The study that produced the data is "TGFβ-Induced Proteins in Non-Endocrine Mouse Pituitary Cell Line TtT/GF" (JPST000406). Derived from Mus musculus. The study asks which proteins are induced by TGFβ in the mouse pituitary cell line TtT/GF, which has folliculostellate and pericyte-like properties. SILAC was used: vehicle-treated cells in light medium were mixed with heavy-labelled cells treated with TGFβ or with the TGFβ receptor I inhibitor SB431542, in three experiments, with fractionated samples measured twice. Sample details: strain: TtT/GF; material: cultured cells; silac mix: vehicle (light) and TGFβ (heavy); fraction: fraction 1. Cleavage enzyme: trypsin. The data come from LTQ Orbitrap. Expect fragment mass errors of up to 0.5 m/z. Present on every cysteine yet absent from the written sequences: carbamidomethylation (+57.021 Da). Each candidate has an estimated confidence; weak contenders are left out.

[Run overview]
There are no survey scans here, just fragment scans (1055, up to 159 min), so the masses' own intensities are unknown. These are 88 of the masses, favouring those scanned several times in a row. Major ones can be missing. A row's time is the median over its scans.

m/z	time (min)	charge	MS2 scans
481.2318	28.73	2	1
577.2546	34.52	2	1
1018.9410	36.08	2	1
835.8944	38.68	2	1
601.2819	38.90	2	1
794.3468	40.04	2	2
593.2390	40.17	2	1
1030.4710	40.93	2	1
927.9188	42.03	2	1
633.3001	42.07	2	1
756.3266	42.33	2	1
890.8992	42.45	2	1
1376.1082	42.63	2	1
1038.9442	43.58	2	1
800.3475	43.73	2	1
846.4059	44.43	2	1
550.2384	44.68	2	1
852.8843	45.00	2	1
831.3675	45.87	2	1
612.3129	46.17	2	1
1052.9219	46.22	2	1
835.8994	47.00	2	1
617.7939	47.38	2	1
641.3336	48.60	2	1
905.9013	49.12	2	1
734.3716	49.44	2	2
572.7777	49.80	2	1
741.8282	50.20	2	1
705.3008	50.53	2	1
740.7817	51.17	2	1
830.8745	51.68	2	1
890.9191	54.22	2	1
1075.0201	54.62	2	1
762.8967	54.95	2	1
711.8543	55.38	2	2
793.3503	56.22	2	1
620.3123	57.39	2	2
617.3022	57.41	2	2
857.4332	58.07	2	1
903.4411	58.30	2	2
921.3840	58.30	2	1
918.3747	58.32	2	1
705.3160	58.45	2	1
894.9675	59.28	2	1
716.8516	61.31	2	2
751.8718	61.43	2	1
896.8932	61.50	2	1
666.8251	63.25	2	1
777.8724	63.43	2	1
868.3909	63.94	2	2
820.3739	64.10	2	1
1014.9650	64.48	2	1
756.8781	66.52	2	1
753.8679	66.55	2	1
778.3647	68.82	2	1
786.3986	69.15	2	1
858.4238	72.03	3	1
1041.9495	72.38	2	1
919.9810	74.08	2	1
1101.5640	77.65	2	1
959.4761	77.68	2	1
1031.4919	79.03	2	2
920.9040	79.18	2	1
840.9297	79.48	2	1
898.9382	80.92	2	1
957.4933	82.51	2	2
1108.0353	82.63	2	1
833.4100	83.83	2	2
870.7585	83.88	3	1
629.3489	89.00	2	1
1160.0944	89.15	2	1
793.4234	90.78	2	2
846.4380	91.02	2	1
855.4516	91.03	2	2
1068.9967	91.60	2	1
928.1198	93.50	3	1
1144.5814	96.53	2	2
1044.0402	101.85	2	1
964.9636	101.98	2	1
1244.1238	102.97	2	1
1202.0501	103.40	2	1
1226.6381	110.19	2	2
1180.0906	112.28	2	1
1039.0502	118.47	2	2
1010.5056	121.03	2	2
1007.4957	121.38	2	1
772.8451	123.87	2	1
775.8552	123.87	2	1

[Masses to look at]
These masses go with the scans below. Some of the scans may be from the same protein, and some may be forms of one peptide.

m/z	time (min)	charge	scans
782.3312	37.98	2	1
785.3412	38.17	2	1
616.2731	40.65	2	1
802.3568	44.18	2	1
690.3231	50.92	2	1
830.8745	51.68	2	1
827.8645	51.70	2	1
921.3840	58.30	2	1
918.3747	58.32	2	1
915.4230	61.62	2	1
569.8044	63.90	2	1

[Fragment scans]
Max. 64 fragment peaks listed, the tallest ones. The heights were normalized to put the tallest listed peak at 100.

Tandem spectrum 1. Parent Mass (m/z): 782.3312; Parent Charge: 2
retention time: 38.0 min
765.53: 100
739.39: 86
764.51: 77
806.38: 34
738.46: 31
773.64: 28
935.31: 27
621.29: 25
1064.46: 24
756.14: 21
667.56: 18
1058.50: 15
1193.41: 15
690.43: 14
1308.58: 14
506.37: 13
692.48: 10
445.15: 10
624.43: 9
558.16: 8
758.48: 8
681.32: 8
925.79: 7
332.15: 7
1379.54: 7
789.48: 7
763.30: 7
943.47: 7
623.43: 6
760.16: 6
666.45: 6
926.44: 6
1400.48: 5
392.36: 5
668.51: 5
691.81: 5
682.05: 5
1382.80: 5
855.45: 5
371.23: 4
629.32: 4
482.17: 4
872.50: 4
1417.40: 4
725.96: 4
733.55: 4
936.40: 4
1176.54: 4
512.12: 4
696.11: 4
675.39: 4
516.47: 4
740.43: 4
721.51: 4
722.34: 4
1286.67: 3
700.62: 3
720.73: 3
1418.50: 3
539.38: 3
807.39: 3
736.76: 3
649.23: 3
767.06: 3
Putative peptide: LAADEEENADNNMK
Chance of being right: 0.99
From: Transferrin receptor protein 1 (Tfrc, Q62351)
Peaks accounted for:
765.53: 100 (none)
739.39: 86 (none)
764.51: 77 (none)
806.38: 34 (y7)
738.46: 31 (none)
773.64: 28 (prec-H2O++)
935.31: 27 (y8)
621.29: 25 (y5)
1064.46: 24 (y9)
756.14: 21 (none)
667.56: 18 (none)
1058.50: 15 (b10)
1193.41: 15 (y10)
690.43: 14 (y12++)
1308.58: 14 (y11)
506.37: 13 (y4)
692.48: 10 (y6)
445.15: 10 (none)
624.43: 9 (none)
558.16: 8 (none)
758.48: 8 (b7)
681.32: 8 (none)
925.79: 7 (none)
332.15: 7 (none)
1379.54: 7 (y12)
789.48: 7 (none)
763.30: 7 (none)
943.47: 7 (b9)
623.43: 6 (none)
760.16: 6 (none)
666.45: 6 (none)
926.44: 6 (b9-NH3)
1400.48: 5 (b13-NH3)
392.36: 5 (y3)
668.51: 5 (none)
691.81: 5 (none)
682.05: 5 (none)
1382.80: 5 (none)
855.45: 5 (b8-NH3)
371.23: 4 (b4)
629.32: 4 (b6)
482.17: 4 (b5-H2O)
872.50: 4 (b8)
1417.40: 4 (none)
725.96: 4 (y13++)
733.55: 4 (none)
936.40: 4 (y8 isotope)
1176.54: 4 (y10-NH3)
512.12: 4 (none)
696.11: 4 (none)
675.39: 4 (y6-NH3)
516.47: 4 (none)
740.43: 4 (none)
721.51: 4 (none)
722.34: 4 (none)
1286.67: 3 (b12)
700.62: 3 (none)
720.73: 3 (none)
1418.50: 3 (none)
539.38: 3 (none)
807.39: 3 (y7 isotope)
736.76: 3 (none)
649.23: 3 (none)
767.06: 3 (none)

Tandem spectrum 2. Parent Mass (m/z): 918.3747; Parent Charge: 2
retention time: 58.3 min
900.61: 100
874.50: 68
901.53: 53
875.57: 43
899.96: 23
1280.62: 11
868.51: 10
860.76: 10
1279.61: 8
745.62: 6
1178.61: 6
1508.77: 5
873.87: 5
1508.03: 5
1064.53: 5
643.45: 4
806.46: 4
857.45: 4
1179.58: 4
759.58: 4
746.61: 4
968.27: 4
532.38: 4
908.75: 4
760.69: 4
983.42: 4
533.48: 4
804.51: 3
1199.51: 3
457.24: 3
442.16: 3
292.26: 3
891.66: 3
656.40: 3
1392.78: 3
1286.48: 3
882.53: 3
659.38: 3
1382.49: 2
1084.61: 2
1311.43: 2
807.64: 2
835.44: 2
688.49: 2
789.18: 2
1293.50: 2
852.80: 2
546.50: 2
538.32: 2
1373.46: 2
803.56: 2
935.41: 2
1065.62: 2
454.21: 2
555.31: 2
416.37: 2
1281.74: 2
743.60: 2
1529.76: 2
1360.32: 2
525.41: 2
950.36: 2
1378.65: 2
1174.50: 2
Putative peptide: EVFSSSDTDPDMAFCK
Chance of being right: 0.90
From: Multifunctional procollagen lysine hydroxylase and glycosyltransferase LH3 (Plod3, Q9R0E1)
Peaks accounted for:
900.61: 100 (none)
874.50: 68 (none)
901.53: 53 (none)
875.57: 43 (none)
899.96: 23 (none)
1280.62: 11 (none)
868.51: 10 (y7)
860.76: 10 (none)
1279.61: 8 (none)
745.62: 6 (none)
1178.61: 6 (none)
1508.77: 5 (none)
873.87: 5 (none)
1508.03: 5 (none)
1064.53: 5 (none)
643.45: 4 (none)
806.46: 4 (none)
857.45: 4 (none)
1179.58: 4 (none)
759.58: 4 (none)
746.61: 4 (none)
968.27: 4 (b9)
532.38: 4 (b5-H2O)
908.75: 4 (none)
760.69: 4 (none)
983.42: 4 (y8)
533.48: 4 (none)
804.51: 3 (y14++)
1199.51: 3 (y10)
457.24: 3 (none)
442.16: 3 (none)
292.26: 3 (none)
891.66: 3 (none)
656.40: 3 (y5)
1392.78: 3 (none)
1286.48: 3 (y11)
882.53: 3 (none)
659.38: 3 (none)
1382.49: 2 (b13)
1084.61: 2 (y9)
1311.43: 2 (b12)
807.64: 2 (none)
835.44: 2 (b8-H2O)
688.49: 2 (none)
789.18: 2 (none)
1293.50: 2 (b12-H2O)
852.80: 2 (none)
546.50: 2 (none)
538.32: 2 (none)
1373.46: 2 (y12)
803.56: 2 (none)
935.41: 2 (none)
1065.62: 2 (none)
454.21: 2 (y3)
555.31: 2 (none)
416.37: 2 (none)
1281.74: 2 (none)
743.60: 2 (none)
1529.76: 2 (none)
1360.32: 2 (none)
525.41: 2 (none)
950.36: 2 (b9-H2O)
1378.65: 2 (none)
1174.50: 2 (none)

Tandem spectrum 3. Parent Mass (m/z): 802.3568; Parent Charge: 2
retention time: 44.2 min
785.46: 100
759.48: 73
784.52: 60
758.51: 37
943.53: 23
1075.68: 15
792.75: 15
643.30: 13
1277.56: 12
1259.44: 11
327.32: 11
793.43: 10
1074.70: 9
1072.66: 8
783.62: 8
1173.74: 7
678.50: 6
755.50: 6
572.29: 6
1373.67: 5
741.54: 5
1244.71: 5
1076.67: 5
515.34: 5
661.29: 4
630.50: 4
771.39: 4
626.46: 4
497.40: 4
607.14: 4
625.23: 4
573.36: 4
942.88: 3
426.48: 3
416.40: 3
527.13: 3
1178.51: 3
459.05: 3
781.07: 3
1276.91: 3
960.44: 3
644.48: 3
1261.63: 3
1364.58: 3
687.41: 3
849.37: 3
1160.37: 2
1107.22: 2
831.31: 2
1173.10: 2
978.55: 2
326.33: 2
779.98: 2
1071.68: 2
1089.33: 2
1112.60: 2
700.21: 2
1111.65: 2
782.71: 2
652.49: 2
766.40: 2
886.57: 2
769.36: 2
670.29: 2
Putative peptide: TEEATEGMEEAVSSK[+6.0201]
Chance of being right: 0.99
From: Nucleolar RNA helicase 2 (Ddx21, Q9JIK5)
Peaks accounted for:
785.46: 100 (none)
759.48: 73 (none)
784.52: 60 (none)
758.51: 37 (none)
943.53: 23 (y9)
1075.68: 15 (none)
792.75: 15 (none)
643.30: 13 (b6-H2O)
1277.56: 12 (b12)
1259.44: 11 (b12-H2O)
327.32: 11 (y3)
793.43: 10 (prec-H2O++)
1074.70: 9 (none)
1072.66: 8 (y10)
783.62: 8 (none)
1173.74: 7 (y11)
678.50: 6 (none)
755.50: 6 (y7)
572.29: 6 (none)
1373.67: 5 (y13)
741.54: 5 (none)
1244.71: 5 (y12)
1076.67: 5 (none)
515.34: 5 (none)
661.29: 4 (b6)
630.50: 4 (none)
771.39: 4 (none)
626.46: 4 (y6)
497.40: 4 (y5)
607.14: 4 (none)
625.23: 4 (none)
573.36: 4 (none)
942.88: 3 (none)
426.48: 3 (y4)
416.40: 3 (none)
527.13: 3 (none)
1178.51: 3 (b11)
459.05: 3 (none)
781.07: 3 (none)
1276.91: 3 (none)
960.44: 3 (b9-H2O)
644.48: 3 (b6-H2O isotope)
1261.63: 3 (none)
1364.58: 3 (b13)
687.41: 3 (y13++)
849.37: 3 (b8)
1160.37: 2 (none)
1107.22: 2 (none)
831.31: 2 (b8-H2O)
1173.10: 2 (none)
978.55: 2 (b9)
326.33: 2 (none)
779.98: 2 (none)
1071.68: 2 (none)
1089.33: 2 (none)
1112.60: 2 (none)
700.21: 2 (none)
1111.65: 2 (none)
782.71: 2 (none)
652.49: 2 (none)
766.40: 2 (none)
886.57: 2 (y8)
769.36: 2 (none)
670.29: 2 (none)

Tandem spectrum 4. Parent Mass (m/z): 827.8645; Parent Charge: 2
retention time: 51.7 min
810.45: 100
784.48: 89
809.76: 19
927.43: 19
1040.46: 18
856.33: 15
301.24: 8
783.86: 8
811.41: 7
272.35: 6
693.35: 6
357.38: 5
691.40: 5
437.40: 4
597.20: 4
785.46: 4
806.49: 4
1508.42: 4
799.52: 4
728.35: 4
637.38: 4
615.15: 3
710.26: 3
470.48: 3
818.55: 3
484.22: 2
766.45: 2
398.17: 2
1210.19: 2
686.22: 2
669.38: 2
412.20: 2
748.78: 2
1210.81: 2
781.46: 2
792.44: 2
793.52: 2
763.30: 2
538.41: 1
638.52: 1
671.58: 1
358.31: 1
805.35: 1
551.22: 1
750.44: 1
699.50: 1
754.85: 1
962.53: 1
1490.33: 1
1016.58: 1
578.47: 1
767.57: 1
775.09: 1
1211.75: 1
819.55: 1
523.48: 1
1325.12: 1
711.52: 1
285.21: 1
Putative peptide: EAEDGIIAYDDCGVK
Chance of being right: 0.99
From: Cold shock domain-containing protein E1 (Csde1, Q91W50)
Peaks accounted for:
810.45: 100 (none)
784.48: 89 (none)
809.76: 19 (none)
927.43: 19 (y8)
1040.46: 18 (y9)
856.33: 15 (y7)
301.24: 8 (none)
783.86: 8 (none)
811.41: 7 (none)
272.35: 6 (none)
693.35: 6 (y6)
357.38: 5 (none)
691.40: 5 (none)
437.40: 4 (none)
597.20: 4 (b6-H2O)
785.46: 4 (none)
806.49: 4 (none)
1508.42: 4 (none)
799.52: 4 (b8)
728.35: 4 (b7)
637.38: 4 (none)
615.15: 3 (b6)
710.26: 3 (b7-H2O)
470.48: 3 (none)
818.55: 3 (none)
484.22: 2 (b5-H2O)
766.45: 2 (none)
398.17: 2 (none)
1210.19: 2 (none)
686.22: 2 (none)
669.38: 2 (none)
412.20: 2 (none)
748.78: 2 (none)
1210.81: 2 (none)
781.46: 2 (none)
792.44: 2 (none)
793.52: 2 (none)
763.30: 2 (none)
538.41: 1 (none)
638.52: 1 (none)
671.58: 1 (none)
358.31: 1 (none)
805.35: 1 (none)
551.22: 1 (none)
750.44: 1 (none)
699.50: 1 (none)
754.85: 1 (none)
962.53: 1 (none)
1490.33: 1 (none)
1016.58: 1 (none)
578.47: 1 (none)
767.57: 1 (none)
775.09: 1 (none)
1211.75: 1 (none)
819.55: 1 (none)
523.48: 1 (none)
1325.12: 1 (none)
711.52: 1 (none)
285.21: 1 (none)

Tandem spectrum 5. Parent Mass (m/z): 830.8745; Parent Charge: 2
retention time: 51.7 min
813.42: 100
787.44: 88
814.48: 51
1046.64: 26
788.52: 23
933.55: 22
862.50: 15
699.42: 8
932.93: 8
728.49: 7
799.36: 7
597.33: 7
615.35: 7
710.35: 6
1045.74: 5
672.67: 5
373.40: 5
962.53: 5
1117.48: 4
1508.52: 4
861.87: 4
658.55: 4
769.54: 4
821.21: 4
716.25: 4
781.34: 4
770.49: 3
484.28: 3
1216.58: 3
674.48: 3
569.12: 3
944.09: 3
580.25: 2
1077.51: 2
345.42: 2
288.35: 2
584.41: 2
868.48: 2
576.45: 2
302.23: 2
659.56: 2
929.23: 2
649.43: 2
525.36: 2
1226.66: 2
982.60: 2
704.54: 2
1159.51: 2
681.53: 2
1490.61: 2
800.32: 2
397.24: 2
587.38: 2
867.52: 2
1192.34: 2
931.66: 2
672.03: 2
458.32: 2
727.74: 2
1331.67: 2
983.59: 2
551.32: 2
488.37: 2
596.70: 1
Against scan 4, this peptide measures about 6.02 Da heavier. Recurring here: scan 4's b6, b7 and b8. Shifted by that mass: scan 4's y6 to 699.42, y7 to 862.50, y8 to 933.55, y9 to 1046.64.
Putative peptide: EAEDGIIAYDDCGVK[+6.0201]
Chance of being right: 0.99
From: Cold shock domain-containing protein E1 (Csde1, Q91W50)
Peaks accounted for:
813.42: 100 (none)
787.44: 88 (none)
814.48: 51 (none)
1046.64: 26 (y9)
788.52: 23 (none)
933.55: 22 (y8)
862.50: 15 (y7)
699.42: 8 (y6)
932.93: 8 (none)
728.49: 7 (b7)
799.36: 7 (b8)
597.33: 7 (b6-H2O)
615.35: 7 (b6)
710.35: 6 (b7-H2O)
1045.74: 5 (none)
672.67: 5 (none)
373.40: 5 (none)
962.53: 5 (b9)
1117.48: 4 (none)
1508.52: 4 (b14)
861.87: 4 (none)
658.55: 4 (none)
769.54: 4 (none)
821.21: 4 (none)
716.25: 4 (none)
781.34: 4 (b8-H2O)
770.49: 3 (none)
484.28: 3 (b5-H2O)
1216.58: 3 (y11)
674.48: 3 (none)
569.12: 3 (none)
944.09: 3 (none)
580.25: 2 (none)
1077.51: 2 (b10)
345.42: 2 (none)
288.35: 2 (none)
584.41: 2 (y5)
868.48: 2 (none)
576.45: 2 (none)
302.23: 2 (a3)
659.56: 2 (none)
929.23: 2 (none)
649.43: 2 (none)
525.36: 2 (none)
1226.66: 2 (none)
982.60: 2 (none)
704.54: 2 (none)
1159.51: 2 (none)
681.53: 2 (none)
1490.61: 2 (none)
800.32: 2 (b8 isotope)
397.24: 2 (none)
587.38: 2 (none)
867.52: 2 (none)
1192.34: 2 (none)
931.66: 2 (none)
672.03: 2 (none)
458.32: 2 (none)
727.74: 2 (none)
1331.67: 2 (none)
983.59: 2 (none)
551.32: 2 (none)
488.37: 2 (none)
596.70: 1 (none)

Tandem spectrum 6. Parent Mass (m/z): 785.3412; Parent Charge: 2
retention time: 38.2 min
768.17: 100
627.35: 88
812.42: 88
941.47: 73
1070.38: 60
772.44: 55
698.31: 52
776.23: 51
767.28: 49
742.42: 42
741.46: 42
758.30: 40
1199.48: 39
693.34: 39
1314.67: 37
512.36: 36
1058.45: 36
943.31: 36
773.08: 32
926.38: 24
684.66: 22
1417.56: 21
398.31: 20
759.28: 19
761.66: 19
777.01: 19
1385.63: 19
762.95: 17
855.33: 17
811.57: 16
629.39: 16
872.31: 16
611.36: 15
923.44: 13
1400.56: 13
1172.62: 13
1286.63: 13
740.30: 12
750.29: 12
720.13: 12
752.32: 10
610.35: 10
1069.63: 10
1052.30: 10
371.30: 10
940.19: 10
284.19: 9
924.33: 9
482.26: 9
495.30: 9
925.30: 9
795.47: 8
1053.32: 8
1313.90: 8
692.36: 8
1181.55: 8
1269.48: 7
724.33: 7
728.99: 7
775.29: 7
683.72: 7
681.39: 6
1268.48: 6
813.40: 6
Relative to scan 1, this peptide measures about 6.02 Da heavier. The peaks in common include scan 1's b4, b6, b7, b8, b9, b10 and b12. Shifted by that mass: that scan's y3 to 398.31, y4 to 512.36, y5 to 627.35, y6 to 698.31, y7 to 812.42.
Putative peptide: LAADEEENADNNMK[+6.0201]
Chance of being right: 0.99
From: Transferrin receptor protein 1 (Tfrc, Q62351)
Peaks accounted for:
768.17: 100 (none)
627.35: 88 (y5)
812.42: 88 (y7)
941.47: 73 (y8)
1070.38: 60 (y9)
772.44: 55 (none)
698.31: 52 (y6)
776.23: 51 (prec-H2O++)
767.28: 49 (none)
742.42: 42 (none)
741.46: 42 (none)
758.30: 40 (b7)
1199.48: 39 (y10)
693.34: 39 (y12++)
1314.67: 37 (y11)
512.36: 36 (y4)
1058.45: 36 (b10)
943.31: 36 (b9)
773.08: 32 (none)
926.38: 24 (b9-NH3)
684.66: 22 (none)
1417.56: 21 (b13)
398.31: 20 (y3)
759.28: 19 (b7 isotope)
761.66: 19 (none)
777.01: 19 (none)
1385.63: 19 (y12)
762.95: 17 (none)
855.33: 17 (b8-NH3)
811.57: 16 (none)
629.39: 16 (b6)
872.31: 16 (b8)
611.36: 15 (b6-H2O)
923.44: 13 (y8-H2O)
1400.56: 13 (b13-NH3)
1172.62: 13 (b11)
1286.63: 13 (b12)
740.30: 12 (b7-H2O)
750.29: 12 (none)
720.13: 12 (none)
752.32: 10 (none)
610.35: 10 (y5-NH3)
1069.63: 10 (none)
1052.30: 10 (none)
371.30: 10 (b4)
940.19: 10 (none)
284.19: 9 (y2)
924.33: 9 (y8-H2O isotope)
482.26: 9 (b5-H2O)
495.30: 9 (y4-NH3)
925.30: 9 (none)
795.47: 8 (none)
1053.32: 8 (none)
1313.90: 8 (none)
692.36: 8 (none)
1181.55: 8 (y10-H2O)
1269.48: 7 (b12-NH3)
724.33: 7 (none)
728.99: 7 (y13++)
775.29: 7 (none)
683.72: 7 (none)
681.39: 6 (y6-NH3)
1268.48: 6 (b12-H2O)
813.40: 6 (y7 isotope)

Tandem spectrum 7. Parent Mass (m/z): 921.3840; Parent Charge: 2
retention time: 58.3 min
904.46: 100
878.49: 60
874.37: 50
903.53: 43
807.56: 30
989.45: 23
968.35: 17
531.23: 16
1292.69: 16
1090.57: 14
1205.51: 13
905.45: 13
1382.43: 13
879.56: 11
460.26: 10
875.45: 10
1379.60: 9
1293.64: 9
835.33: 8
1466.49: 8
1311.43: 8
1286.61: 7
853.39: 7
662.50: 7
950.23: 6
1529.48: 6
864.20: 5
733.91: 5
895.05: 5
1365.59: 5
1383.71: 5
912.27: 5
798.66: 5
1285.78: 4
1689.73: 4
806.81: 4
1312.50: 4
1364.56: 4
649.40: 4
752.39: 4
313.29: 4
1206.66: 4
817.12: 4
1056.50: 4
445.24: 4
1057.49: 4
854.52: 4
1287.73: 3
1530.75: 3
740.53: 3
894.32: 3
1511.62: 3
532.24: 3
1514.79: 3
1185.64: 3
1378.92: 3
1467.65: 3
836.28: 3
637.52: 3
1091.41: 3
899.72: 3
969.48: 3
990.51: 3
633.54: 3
Against scan 2, the neutral mass is about 6.02 Da heavier. The peaks in common include that scan's b9, b12 and b13. Moved by the same mass: that scan's y3 to 460.26, y5 to 662.50, y7 to 874.37, y8 to 989.45, y9 to 1090.57.
Putative peptide: EVFSSSDTDPDMAFCK[+6.0201]
Chance of being right: 0.99
From: Multifunctional procollagen lysine hydroxylase and glycosyltransferase LH3 (Plod3, Q9R0E1)
Peaks accounted for:
904.46: 100 (none)
878.49: 60 (none)
874.37: 50 (y7)
903.53: 43 (none)
807.56: 30 (y14++)
989.45: 23 (y8)
968.35: 17 (b9)
531.23: 16 (y4)
1292.69: 16 (y11)
1090.57: 14 (y9)
1205.51: 13 (y10)
905.45: 13 (none)
1382.43: 13 (b13)
879.56: 11 (none)
460.26: 10 (y3)
875.45: 10 (y7 isotope)
1379.60: 9 (y12)
1293.64: 9 (y11 isotope)
835.33: 8 (b8-H2O)
1466.49: 8 (y13)
1311.43: 8 (b12)
1286.61: 7 (none)
853.39: 7 (b8)
662.50: 7 (y5)
950.23: 6 (none)
1529.48: 6 (b14)
864.20: 5 (none)
733.91: 5 (y13++)
895.05: 5 (none)
1365.59: 5 (none)
1383.71: 5 (none)
912.27: 5 (none)
798.66: 5 (none)
1285.78: 4 (none)
1689.73: 4 (b15)
806.81: 4 (none)
1312.50: 4 (b12 isotope)
1364.56: 4 (b13-H2O)
649.40: 4 (none)
752.39: 4 (b7)
313.29: 4 (y2)
1206.66: 4 (y10 isotope)
817.12: 4 (none)
1056.50: 4 (none)
445.24: 4 (b4-H2O)
1057.49: 4 (none)
854.52: 4 (b8 isotope)
1287.73: 3 (none)
1530.75: 3 (none)
740.53: 3 (none)
894.32: 3 (none)
1511.62: 3 (b14-H2O)
532.24: 3 (none)
1514.79: 3 (none)
1185.64: 3 (none)
1378.92: 3 (none)
1467.65: 3 (y13 isotope)
836.28: 3 (b8-H2O isotope)
637.52: 3 (none)
1091.41: 3 (y9 isotope)
899.72: 3 (none)
969.48: 3 (b9 isotope)
990.51: 3 (y8 isotope)
633.54: 3 (none)

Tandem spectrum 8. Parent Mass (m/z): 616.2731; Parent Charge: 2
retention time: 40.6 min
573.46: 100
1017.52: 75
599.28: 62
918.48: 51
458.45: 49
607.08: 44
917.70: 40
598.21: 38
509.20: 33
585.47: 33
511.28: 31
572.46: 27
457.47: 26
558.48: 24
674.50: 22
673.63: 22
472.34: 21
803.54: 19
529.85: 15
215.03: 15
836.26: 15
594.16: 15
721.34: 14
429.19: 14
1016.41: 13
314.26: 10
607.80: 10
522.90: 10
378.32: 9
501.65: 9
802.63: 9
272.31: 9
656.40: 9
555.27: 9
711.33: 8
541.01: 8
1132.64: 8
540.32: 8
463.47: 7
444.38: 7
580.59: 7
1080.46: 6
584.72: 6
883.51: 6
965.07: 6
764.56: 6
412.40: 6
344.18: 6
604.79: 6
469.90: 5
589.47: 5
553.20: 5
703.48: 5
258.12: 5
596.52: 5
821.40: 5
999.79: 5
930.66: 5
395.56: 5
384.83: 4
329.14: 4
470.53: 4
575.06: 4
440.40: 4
Putative peptide: VDVDEYDENK[+6.0201]
Chance of being right: 0.99
From: Actin-related protein 2/3 complex subunit 5 (Arpc5, Q9CPW4)
Peaks accounted for:
573.46: 100 (none)
1017.52: 75 (y8)
599.28: 62 (none)
918.48: 51 (y7)
458.45: 49 (none)
607.08: 44 (prec-H2O++)
917.70: 40 (none)
598.21: 38 (none)
509.20: 33 (y8++)
585.47: 33 (none)
511.28: 31 (y4)
572.46: 27 (none)
457.47: 26 (none)
558.48: 24 (none)
674.50: 22 (y5)
673.63: 22 (none)
472.34: 21 (none)
803.54: 19 (y6)
529.85: 15 (none)
215.03: 15 (b2)
836.26: 15 (b7)
594.16: 15 (none)
721.34: 14 (b6)
429.19: 14 (b4)
1016.41: 13 (none)
314.26: 10 (b3)
607.80: 10 (none)
522.90: 10 (none)
378.32: 9 (y3-H2O)
501.65: 9 (none)
802.63: 9 (none)
272.31: 9 (none)
656.40: 9 (y5-H2O)
555.27: 9 (none)
711.33: 8 (none)
541.01: 8 (none)
1132.64: 8 (y9)
540.32: 8 (b5-H2O)
463.47: 7 (none)
444.38: 7 (none)
580.59: 7 (none)
1080.46: 6 (none)
584.72: 6 (none)
883.51: 6 (none)
965.07: 6 (none)
764.56: 6 (none)
412.40: 6 (none)
344.18: 6 (none)
604.79: 6 (none)
469.90: 5 (none)
589.47: 5 (none)
553.20: 5 (none)
703.48: 5 (b6-H2O)
258.12: 5 (none)
596.52: 5 (none)
821.40: 5 (none)
999.79: 5 (none)
930.66: 5 (none)
395.56: 5 (none)
384.83: 4 (none)
329.14: 4 (none)
470.53: 4 (none)
575.06: 4 (none)
440.40: 4 (none)

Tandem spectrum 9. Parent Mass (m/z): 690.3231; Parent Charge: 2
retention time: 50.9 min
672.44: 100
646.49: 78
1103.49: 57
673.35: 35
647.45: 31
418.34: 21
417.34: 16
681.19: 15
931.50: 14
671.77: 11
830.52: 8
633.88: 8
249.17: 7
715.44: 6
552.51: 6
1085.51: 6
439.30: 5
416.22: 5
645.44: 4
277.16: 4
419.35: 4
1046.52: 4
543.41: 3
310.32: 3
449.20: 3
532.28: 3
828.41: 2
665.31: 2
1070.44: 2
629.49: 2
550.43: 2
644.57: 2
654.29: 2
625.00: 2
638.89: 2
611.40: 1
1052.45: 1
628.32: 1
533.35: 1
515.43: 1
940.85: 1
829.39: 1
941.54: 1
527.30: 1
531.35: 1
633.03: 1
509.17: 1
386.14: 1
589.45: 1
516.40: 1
Putative peptide: LYGDTDYLEER[+6.0201]
Chance of being right: 0.99
From: CTP synthase 1 (Ctps1, P70698)
Peaks accounted for:
672.44: 100 (none)
646.49: 78 (none)
1103.49: 57 (y9)
673.35: 35 (none)
647.45: 31 (none)
418.34: 21 (none)
417.34: 16 (none)
681.19: 15 (prec-H2O++)
931.50: 14 (y7)
671.77: 11 (none)
830.52: 8 (y6)
633.88: 8 (y10++)
249.17: 7 (a2)
715.44: 6 (y5)
552.51: 6 (none)
1085.51: 6 (y9-H2O)
439.30: 5 (y3)
416.22: 5 (none)
645.44: 4 (none)
277.16: 4 (b2)
419.35: 4 (none)
1046.52: 4 (y8)
543.41: 3 (y9-H2O++)
310.32: 3 (y2)
449.20: 3 (b4)
532.28: 3 (b5-H2O)
828.41: 2 (b7)
665.31: 2 (b6)
1070.44: 2 (b9)
629.49: 2 (none)
550.43: 2 (none)
644.57: 2 (none)
654.29: 2 (none)
625.00: 2 (none)
638.89: 2 (none)
611.40: 1 (none)
1052.45: 1 (none)
628.32: 1 (none)
533.35: 1 (none)
515.43: 1 (none)
940.85: 1 (none)
829.39: 1 (b7 isotope)
941.54: 1 (none)
527.30: 1 (none)
531.35: 1 (none)
633.03: 1 (none)
509.17: 1 (none)
386.14: 1 (none)
589.45: 1 (none)
516.40: 1 (none)

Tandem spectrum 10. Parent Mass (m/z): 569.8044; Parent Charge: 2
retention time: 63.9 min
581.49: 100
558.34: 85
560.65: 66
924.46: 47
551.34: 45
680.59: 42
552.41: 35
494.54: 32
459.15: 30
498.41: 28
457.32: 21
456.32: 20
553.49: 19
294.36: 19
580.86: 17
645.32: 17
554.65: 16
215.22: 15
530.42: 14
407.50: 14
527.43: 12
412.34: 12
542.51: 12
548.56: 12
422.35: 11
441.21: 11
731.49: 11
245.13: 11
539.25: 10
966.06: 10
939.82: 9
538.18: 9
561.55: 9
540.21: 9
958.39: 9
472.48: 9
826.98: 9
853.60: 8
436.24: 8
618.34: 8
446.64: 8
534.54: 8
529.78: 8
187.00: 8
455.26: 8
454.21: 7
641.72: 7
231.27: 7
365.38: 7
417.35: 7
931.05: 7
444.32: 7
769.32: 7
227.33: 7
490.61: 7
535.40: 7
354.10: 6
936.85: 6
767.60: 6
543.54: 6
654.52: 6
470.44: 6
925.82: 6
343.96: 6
Putative peptide: DVDEVSSLLR[+6.0201]
Chance of being right: 0.99
From: T-complex protein 1 subunit theta (Cct8, P42932)
Peaks accounted for:
581.49: 100 (y5)
558.34: 85 (b5)
560.65: 66 (prec-H2O++)
924.46: 47 (y8)
551.34: 45 (none)
680.59: 42 (y6)
552.41: 35 (none)
494.54: 32 (y4)
459.15: 30 (b4)
498.41: 28 (none)
457.32: 21 (none)
456.32: 20 (none)
553.49: 19 (none)
294.36: 19 (y2)
580.86: 17 (none)
645.32: 17 (b6)
554.65: 16 (none)
215.22: 15 (b2)
530.42: 14 (none)
407.50: 14 (y3)
527.43: 12 (none)
412.34: 12 (none)
542.51: 12 (none)
548.56: 12 (none)
422.35: 11 (none)
441.21: 11 (b4-H2O)
731.49: 11 (none)
245.13: 11 (none)
539.25: 10 (none)
966.06: 10 (none)
939.82: 9 (none)
538.18: 9 (none)
561.55: 9 (none)
540.21: 9 (none)
958.39: 9 (b9)
472.48: 9 (none)
826.98: 9 (none)
853.60: 8 (none)
436.24: 8 (none)
618.34: 8 (none)
446.64: 8 (none)
534.54: 8 (none)
529.78: 8 (none)
187.00: 8 (none)
455.26: 8 (none)
454.21: 7 (none)
641.72: 7 (none)
231.27: 7 (none)
365.38: 7 (none)
417.35: 7 (none)
931.05: 7 (none)
444.32: 7 (none)
769.32: 7 (none)
227.33: 7 (none)
490.61: 7 (none)
535.40: 7 (none)
354.10: 6 (none)
936.85: 6 (none)
767.60: 6 (none)
543.54: 6 (none)
654.52: 6 (none)
470.44: 6 (none)
925.82: 6 (none)
343.96: 6 (none)

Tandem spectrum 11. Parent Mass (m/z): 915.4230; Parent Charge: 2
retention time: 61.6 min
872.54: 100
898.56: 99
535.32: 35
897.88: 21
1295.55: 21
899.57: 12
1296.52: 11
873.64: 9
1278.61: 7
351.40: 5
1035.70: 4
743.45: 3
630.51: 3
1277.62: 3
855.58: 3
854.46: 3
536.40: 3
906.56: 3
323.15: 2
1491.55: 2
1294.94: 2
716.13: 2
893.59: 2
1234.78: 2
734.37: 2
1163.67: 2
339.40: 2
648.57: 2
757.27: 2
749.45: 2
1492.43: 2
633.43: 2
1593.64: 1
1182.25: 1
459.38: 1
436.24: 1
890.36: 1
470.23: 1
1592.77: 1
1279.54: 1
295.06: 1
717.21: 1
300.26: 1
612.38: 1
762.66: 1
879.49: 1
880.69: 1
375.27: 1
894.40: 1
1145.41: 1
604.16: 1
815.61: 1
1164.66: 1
Putative peptide: DSDDYAQLCNIPVTGR[+6.0201]
Chance of being right: 0.99
From: Latent-transforming growth factor beta-binding protein 1 (Ltbp1, Q8CG19)
Peaks accounted for:
872.54: 100 (none)
898.56: 99 (none)
535.32: 35 (y5)
897.88: 21 (none)
1295.55: 21 (b11)
899.57: 12 (none)
1296.52: 11 (b11 isotope)
873.64: 9 (none)
1278.61: 7 (b11-NH3)
351.40: 5 (none)
1035.70: 4 (y9)
743.45: 3 (none)
630.51: 3 (y6-H2O)
1277.62: 3 (b11-H2O)
855.58: 3 (none)
854.46: 3 (none)
536.40: 3 (y5 isotope)
906.56: 3 (prec-H2O++)
323.15: 2 (none)
1491.55: 2 (b13)
1294.94: 2 (none)
716.13: 2 (none)
893.59: 2 (none)
1234.78: 2 (y11)
734.37: 2 (none)
1163.67: 2 (y10)
339.40: 2 (y3)
648.57: 2 (none)
757.27: 2 (none)
749.45: 2 (none)
1492.43: 2 (b13 isotope)
633.43: 2 (none)
1593.64: 1 (none)
1182.25: 1 (none)
459.38: 1 (none)
436.24: 1 (none)
890.36: 1 (none)
470.23: 1 (none)
1592.77: 1 (none)
1279.54: 1 (b11-NH3 isotope)
295.06: 1 (none)
717.21: 1 (none)
300.26: 1 (none)
612.38: 1 (none)
762.66: 1 (none)
879.49: 1 (none)
880.69: 1 (none)
375.27: 1 (none)
894.40: 1 (none)
1145.41: 1 (none)
604.16: 1 (none)
815.61: 1 (none)
1164.66: 1 (y10 isotope)

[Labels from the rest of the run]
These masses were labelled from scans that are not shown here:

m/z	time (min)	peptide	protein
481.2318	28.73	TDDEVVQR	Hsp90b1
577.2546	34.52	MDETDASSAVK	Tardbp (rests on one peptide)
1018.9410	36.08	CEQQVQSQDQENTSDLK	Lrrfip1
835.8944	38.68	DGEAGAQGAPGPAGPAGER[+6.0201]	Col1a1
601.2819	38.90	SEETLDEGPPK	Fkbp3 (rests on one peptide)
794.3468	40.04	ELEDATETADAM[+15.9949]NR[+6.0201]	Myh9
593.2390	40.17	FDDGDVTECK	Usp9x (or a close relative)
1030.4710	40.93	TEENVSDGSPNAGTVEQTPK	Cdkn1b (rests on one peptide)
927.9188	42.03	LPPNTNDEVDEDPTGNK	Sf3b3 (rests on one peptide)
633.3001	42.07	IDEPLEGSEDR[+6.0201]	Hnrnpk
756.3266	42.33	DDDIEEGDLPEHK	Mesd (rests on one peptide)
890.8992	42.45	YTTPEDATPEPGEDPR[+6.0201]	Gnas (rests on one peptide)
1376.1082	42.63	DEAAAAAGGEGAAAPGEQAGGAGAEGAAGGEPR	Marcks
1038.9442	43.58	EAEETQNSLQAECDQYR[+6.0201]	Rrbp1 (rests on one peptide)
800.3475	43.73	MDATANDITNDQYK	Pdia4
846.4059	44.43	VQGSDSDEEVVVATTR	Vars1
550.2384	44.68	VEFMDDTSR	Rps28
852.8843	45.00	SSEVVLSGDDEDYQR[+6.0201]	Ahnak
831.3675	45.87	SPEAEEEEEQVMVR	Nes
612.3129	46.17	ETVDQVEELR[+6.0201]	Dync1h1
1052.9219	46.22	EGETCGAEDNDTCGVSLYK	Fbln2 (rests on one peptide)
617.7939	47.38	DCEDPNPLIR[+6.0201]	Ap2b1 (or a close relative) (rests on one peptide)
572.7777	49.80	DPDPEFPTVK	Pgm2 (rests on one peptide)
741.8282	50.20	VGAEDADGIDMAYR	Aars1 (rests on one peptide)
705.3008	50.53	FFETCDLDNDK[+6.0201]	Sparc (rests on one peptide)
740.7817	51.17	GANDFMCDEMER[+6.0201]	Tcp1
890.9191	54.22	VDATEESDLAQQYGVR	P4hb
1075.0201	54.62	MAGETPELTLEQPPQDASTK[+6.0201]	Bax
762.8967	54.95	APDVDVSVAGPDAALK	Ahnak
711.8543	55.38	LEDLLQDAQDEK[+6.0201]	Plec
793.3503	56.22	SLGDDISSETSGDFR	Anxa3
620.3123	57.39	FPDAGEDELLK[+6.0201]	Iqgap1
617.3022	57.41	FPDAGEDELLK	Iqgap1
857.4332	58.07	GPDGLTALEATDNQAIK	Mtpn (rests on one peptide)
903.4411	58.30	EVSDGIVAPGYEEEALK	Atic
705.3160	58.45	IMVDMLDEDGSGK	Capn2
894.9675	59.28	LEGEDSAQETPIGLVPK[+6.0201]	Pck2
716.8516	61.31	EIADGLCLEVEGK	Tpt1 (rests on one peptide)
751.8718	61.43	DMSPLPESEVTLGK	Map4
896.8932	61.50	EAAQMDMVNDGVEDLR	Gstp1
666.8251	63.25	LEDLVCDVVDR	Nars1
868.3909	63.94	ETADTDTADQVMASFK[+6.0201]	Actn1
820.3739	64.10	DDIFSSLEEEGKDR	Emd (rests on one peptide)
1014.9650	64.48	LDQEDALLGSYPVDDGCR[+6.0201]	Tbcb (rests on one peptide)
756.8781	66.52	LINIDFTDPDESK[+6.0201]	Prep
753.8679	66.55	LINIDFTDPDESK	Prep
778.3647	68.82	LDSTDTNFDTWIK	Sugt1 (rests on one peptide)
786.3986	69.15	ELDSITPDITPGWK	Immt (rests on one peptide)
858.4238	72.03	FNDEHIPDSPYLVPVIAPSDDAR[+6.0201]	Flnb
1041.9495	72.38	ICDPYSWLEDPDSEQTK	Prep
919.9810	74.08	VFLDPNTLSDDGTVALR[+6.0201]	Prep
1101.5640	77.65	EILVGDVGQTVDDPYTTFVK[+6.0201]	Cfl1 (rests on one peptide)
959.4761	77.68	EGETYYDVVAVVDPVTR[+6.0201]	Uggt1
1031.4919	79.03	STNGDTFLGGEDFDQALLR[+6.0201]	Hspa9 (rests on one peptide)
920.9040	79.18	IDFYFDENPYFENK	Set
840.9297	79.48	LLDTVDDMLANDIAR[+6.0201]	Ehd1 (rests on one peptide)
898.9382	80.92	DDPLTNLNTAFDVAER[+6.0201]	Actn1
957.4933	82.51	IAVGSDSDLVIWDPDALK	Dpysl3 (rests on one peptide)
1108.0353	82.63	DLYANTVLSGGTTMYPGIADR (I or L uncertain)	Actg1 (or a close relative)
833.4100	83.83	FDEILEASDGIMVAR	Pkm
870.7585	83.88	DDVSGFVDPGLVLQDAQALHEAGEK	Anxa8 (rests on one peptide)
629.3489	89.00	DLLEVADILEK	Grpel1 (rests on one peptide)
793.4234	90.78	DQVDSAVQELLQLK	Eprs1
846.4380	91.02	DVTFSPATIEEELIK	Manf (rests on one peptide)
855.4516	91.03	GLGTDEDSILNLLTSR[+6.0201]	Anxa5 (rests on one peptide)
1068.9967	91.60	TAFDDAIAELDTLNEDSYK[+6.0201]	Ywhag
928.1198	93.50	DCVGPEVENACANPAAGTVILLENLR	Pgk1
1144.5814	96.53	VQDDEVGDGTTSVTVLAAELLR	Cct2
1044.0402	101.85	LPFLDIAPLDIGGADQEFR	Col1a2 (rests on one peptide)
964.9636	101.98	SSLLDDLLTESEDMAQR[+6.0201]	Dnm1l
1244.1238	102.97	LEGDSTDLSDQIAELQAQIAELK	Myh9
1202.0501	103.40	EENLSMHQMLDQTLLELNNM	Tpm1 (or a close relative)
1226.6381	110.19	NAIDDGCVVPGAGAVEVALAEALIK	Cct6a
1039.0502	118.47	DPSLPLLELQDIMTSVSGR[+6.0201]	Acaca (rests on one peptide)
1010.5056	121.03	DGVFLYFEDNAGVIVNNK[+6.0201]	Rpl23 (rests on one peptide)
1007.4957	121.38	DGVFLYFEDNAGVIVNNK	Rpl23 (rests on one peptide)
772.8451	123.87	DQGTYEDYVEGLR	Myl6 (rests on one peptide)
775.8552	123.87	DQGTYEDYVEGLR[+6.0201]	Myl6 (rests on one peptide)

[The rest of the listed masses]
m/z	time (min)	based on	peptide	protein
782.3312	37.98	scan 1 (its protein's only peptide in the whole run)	LAADEEENADNNMK	Tfrc (rests on one peptide)
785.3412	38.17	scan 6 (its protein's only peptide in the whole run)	LAADEEENADNNMK[+6.0201]	Tfrc (rests on one peptide)
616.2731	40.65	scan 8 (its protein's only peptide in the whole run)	VDVDEYDENK[+6.0201]	Arpc5 (rests on one peptide)
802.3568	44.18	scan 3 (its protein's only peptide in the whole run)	TEEATEGMEEAVSSK[+6.0201]	Ddx21 (rests on one peptide)
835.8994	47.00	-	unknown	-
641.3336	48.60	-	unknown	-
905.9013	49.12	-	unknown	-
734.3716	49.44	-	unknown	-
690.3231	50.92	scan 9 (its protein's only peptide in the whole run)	LYGDTDYLEER[+6.0201]	Ctps1 (rests on one peptide)
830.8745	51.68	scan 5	EAEDGIIAYDDCGVK[+6.0201]	Csde1
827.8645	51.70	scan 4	EAEDGIIAYDDCGVK	Csde1
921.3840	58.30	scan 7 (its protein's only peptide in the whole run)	EVFSSSDTDPDMAFCK[+6.0201]	Plod3 (rests on one peptide)
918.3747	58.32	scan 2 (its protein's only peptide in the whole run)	EVFSSSDTDPDMAFCK	Plod3 (rests on one peptide)
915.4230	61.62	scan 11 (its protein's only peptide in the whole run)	DSDDYAQLCNIPVTGR[+6.0201]	Ltbp1 (rests on one peptide)
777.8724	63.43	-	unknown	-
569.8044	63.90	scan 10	DVDEVSSLLR[+6.0201]	Cct8
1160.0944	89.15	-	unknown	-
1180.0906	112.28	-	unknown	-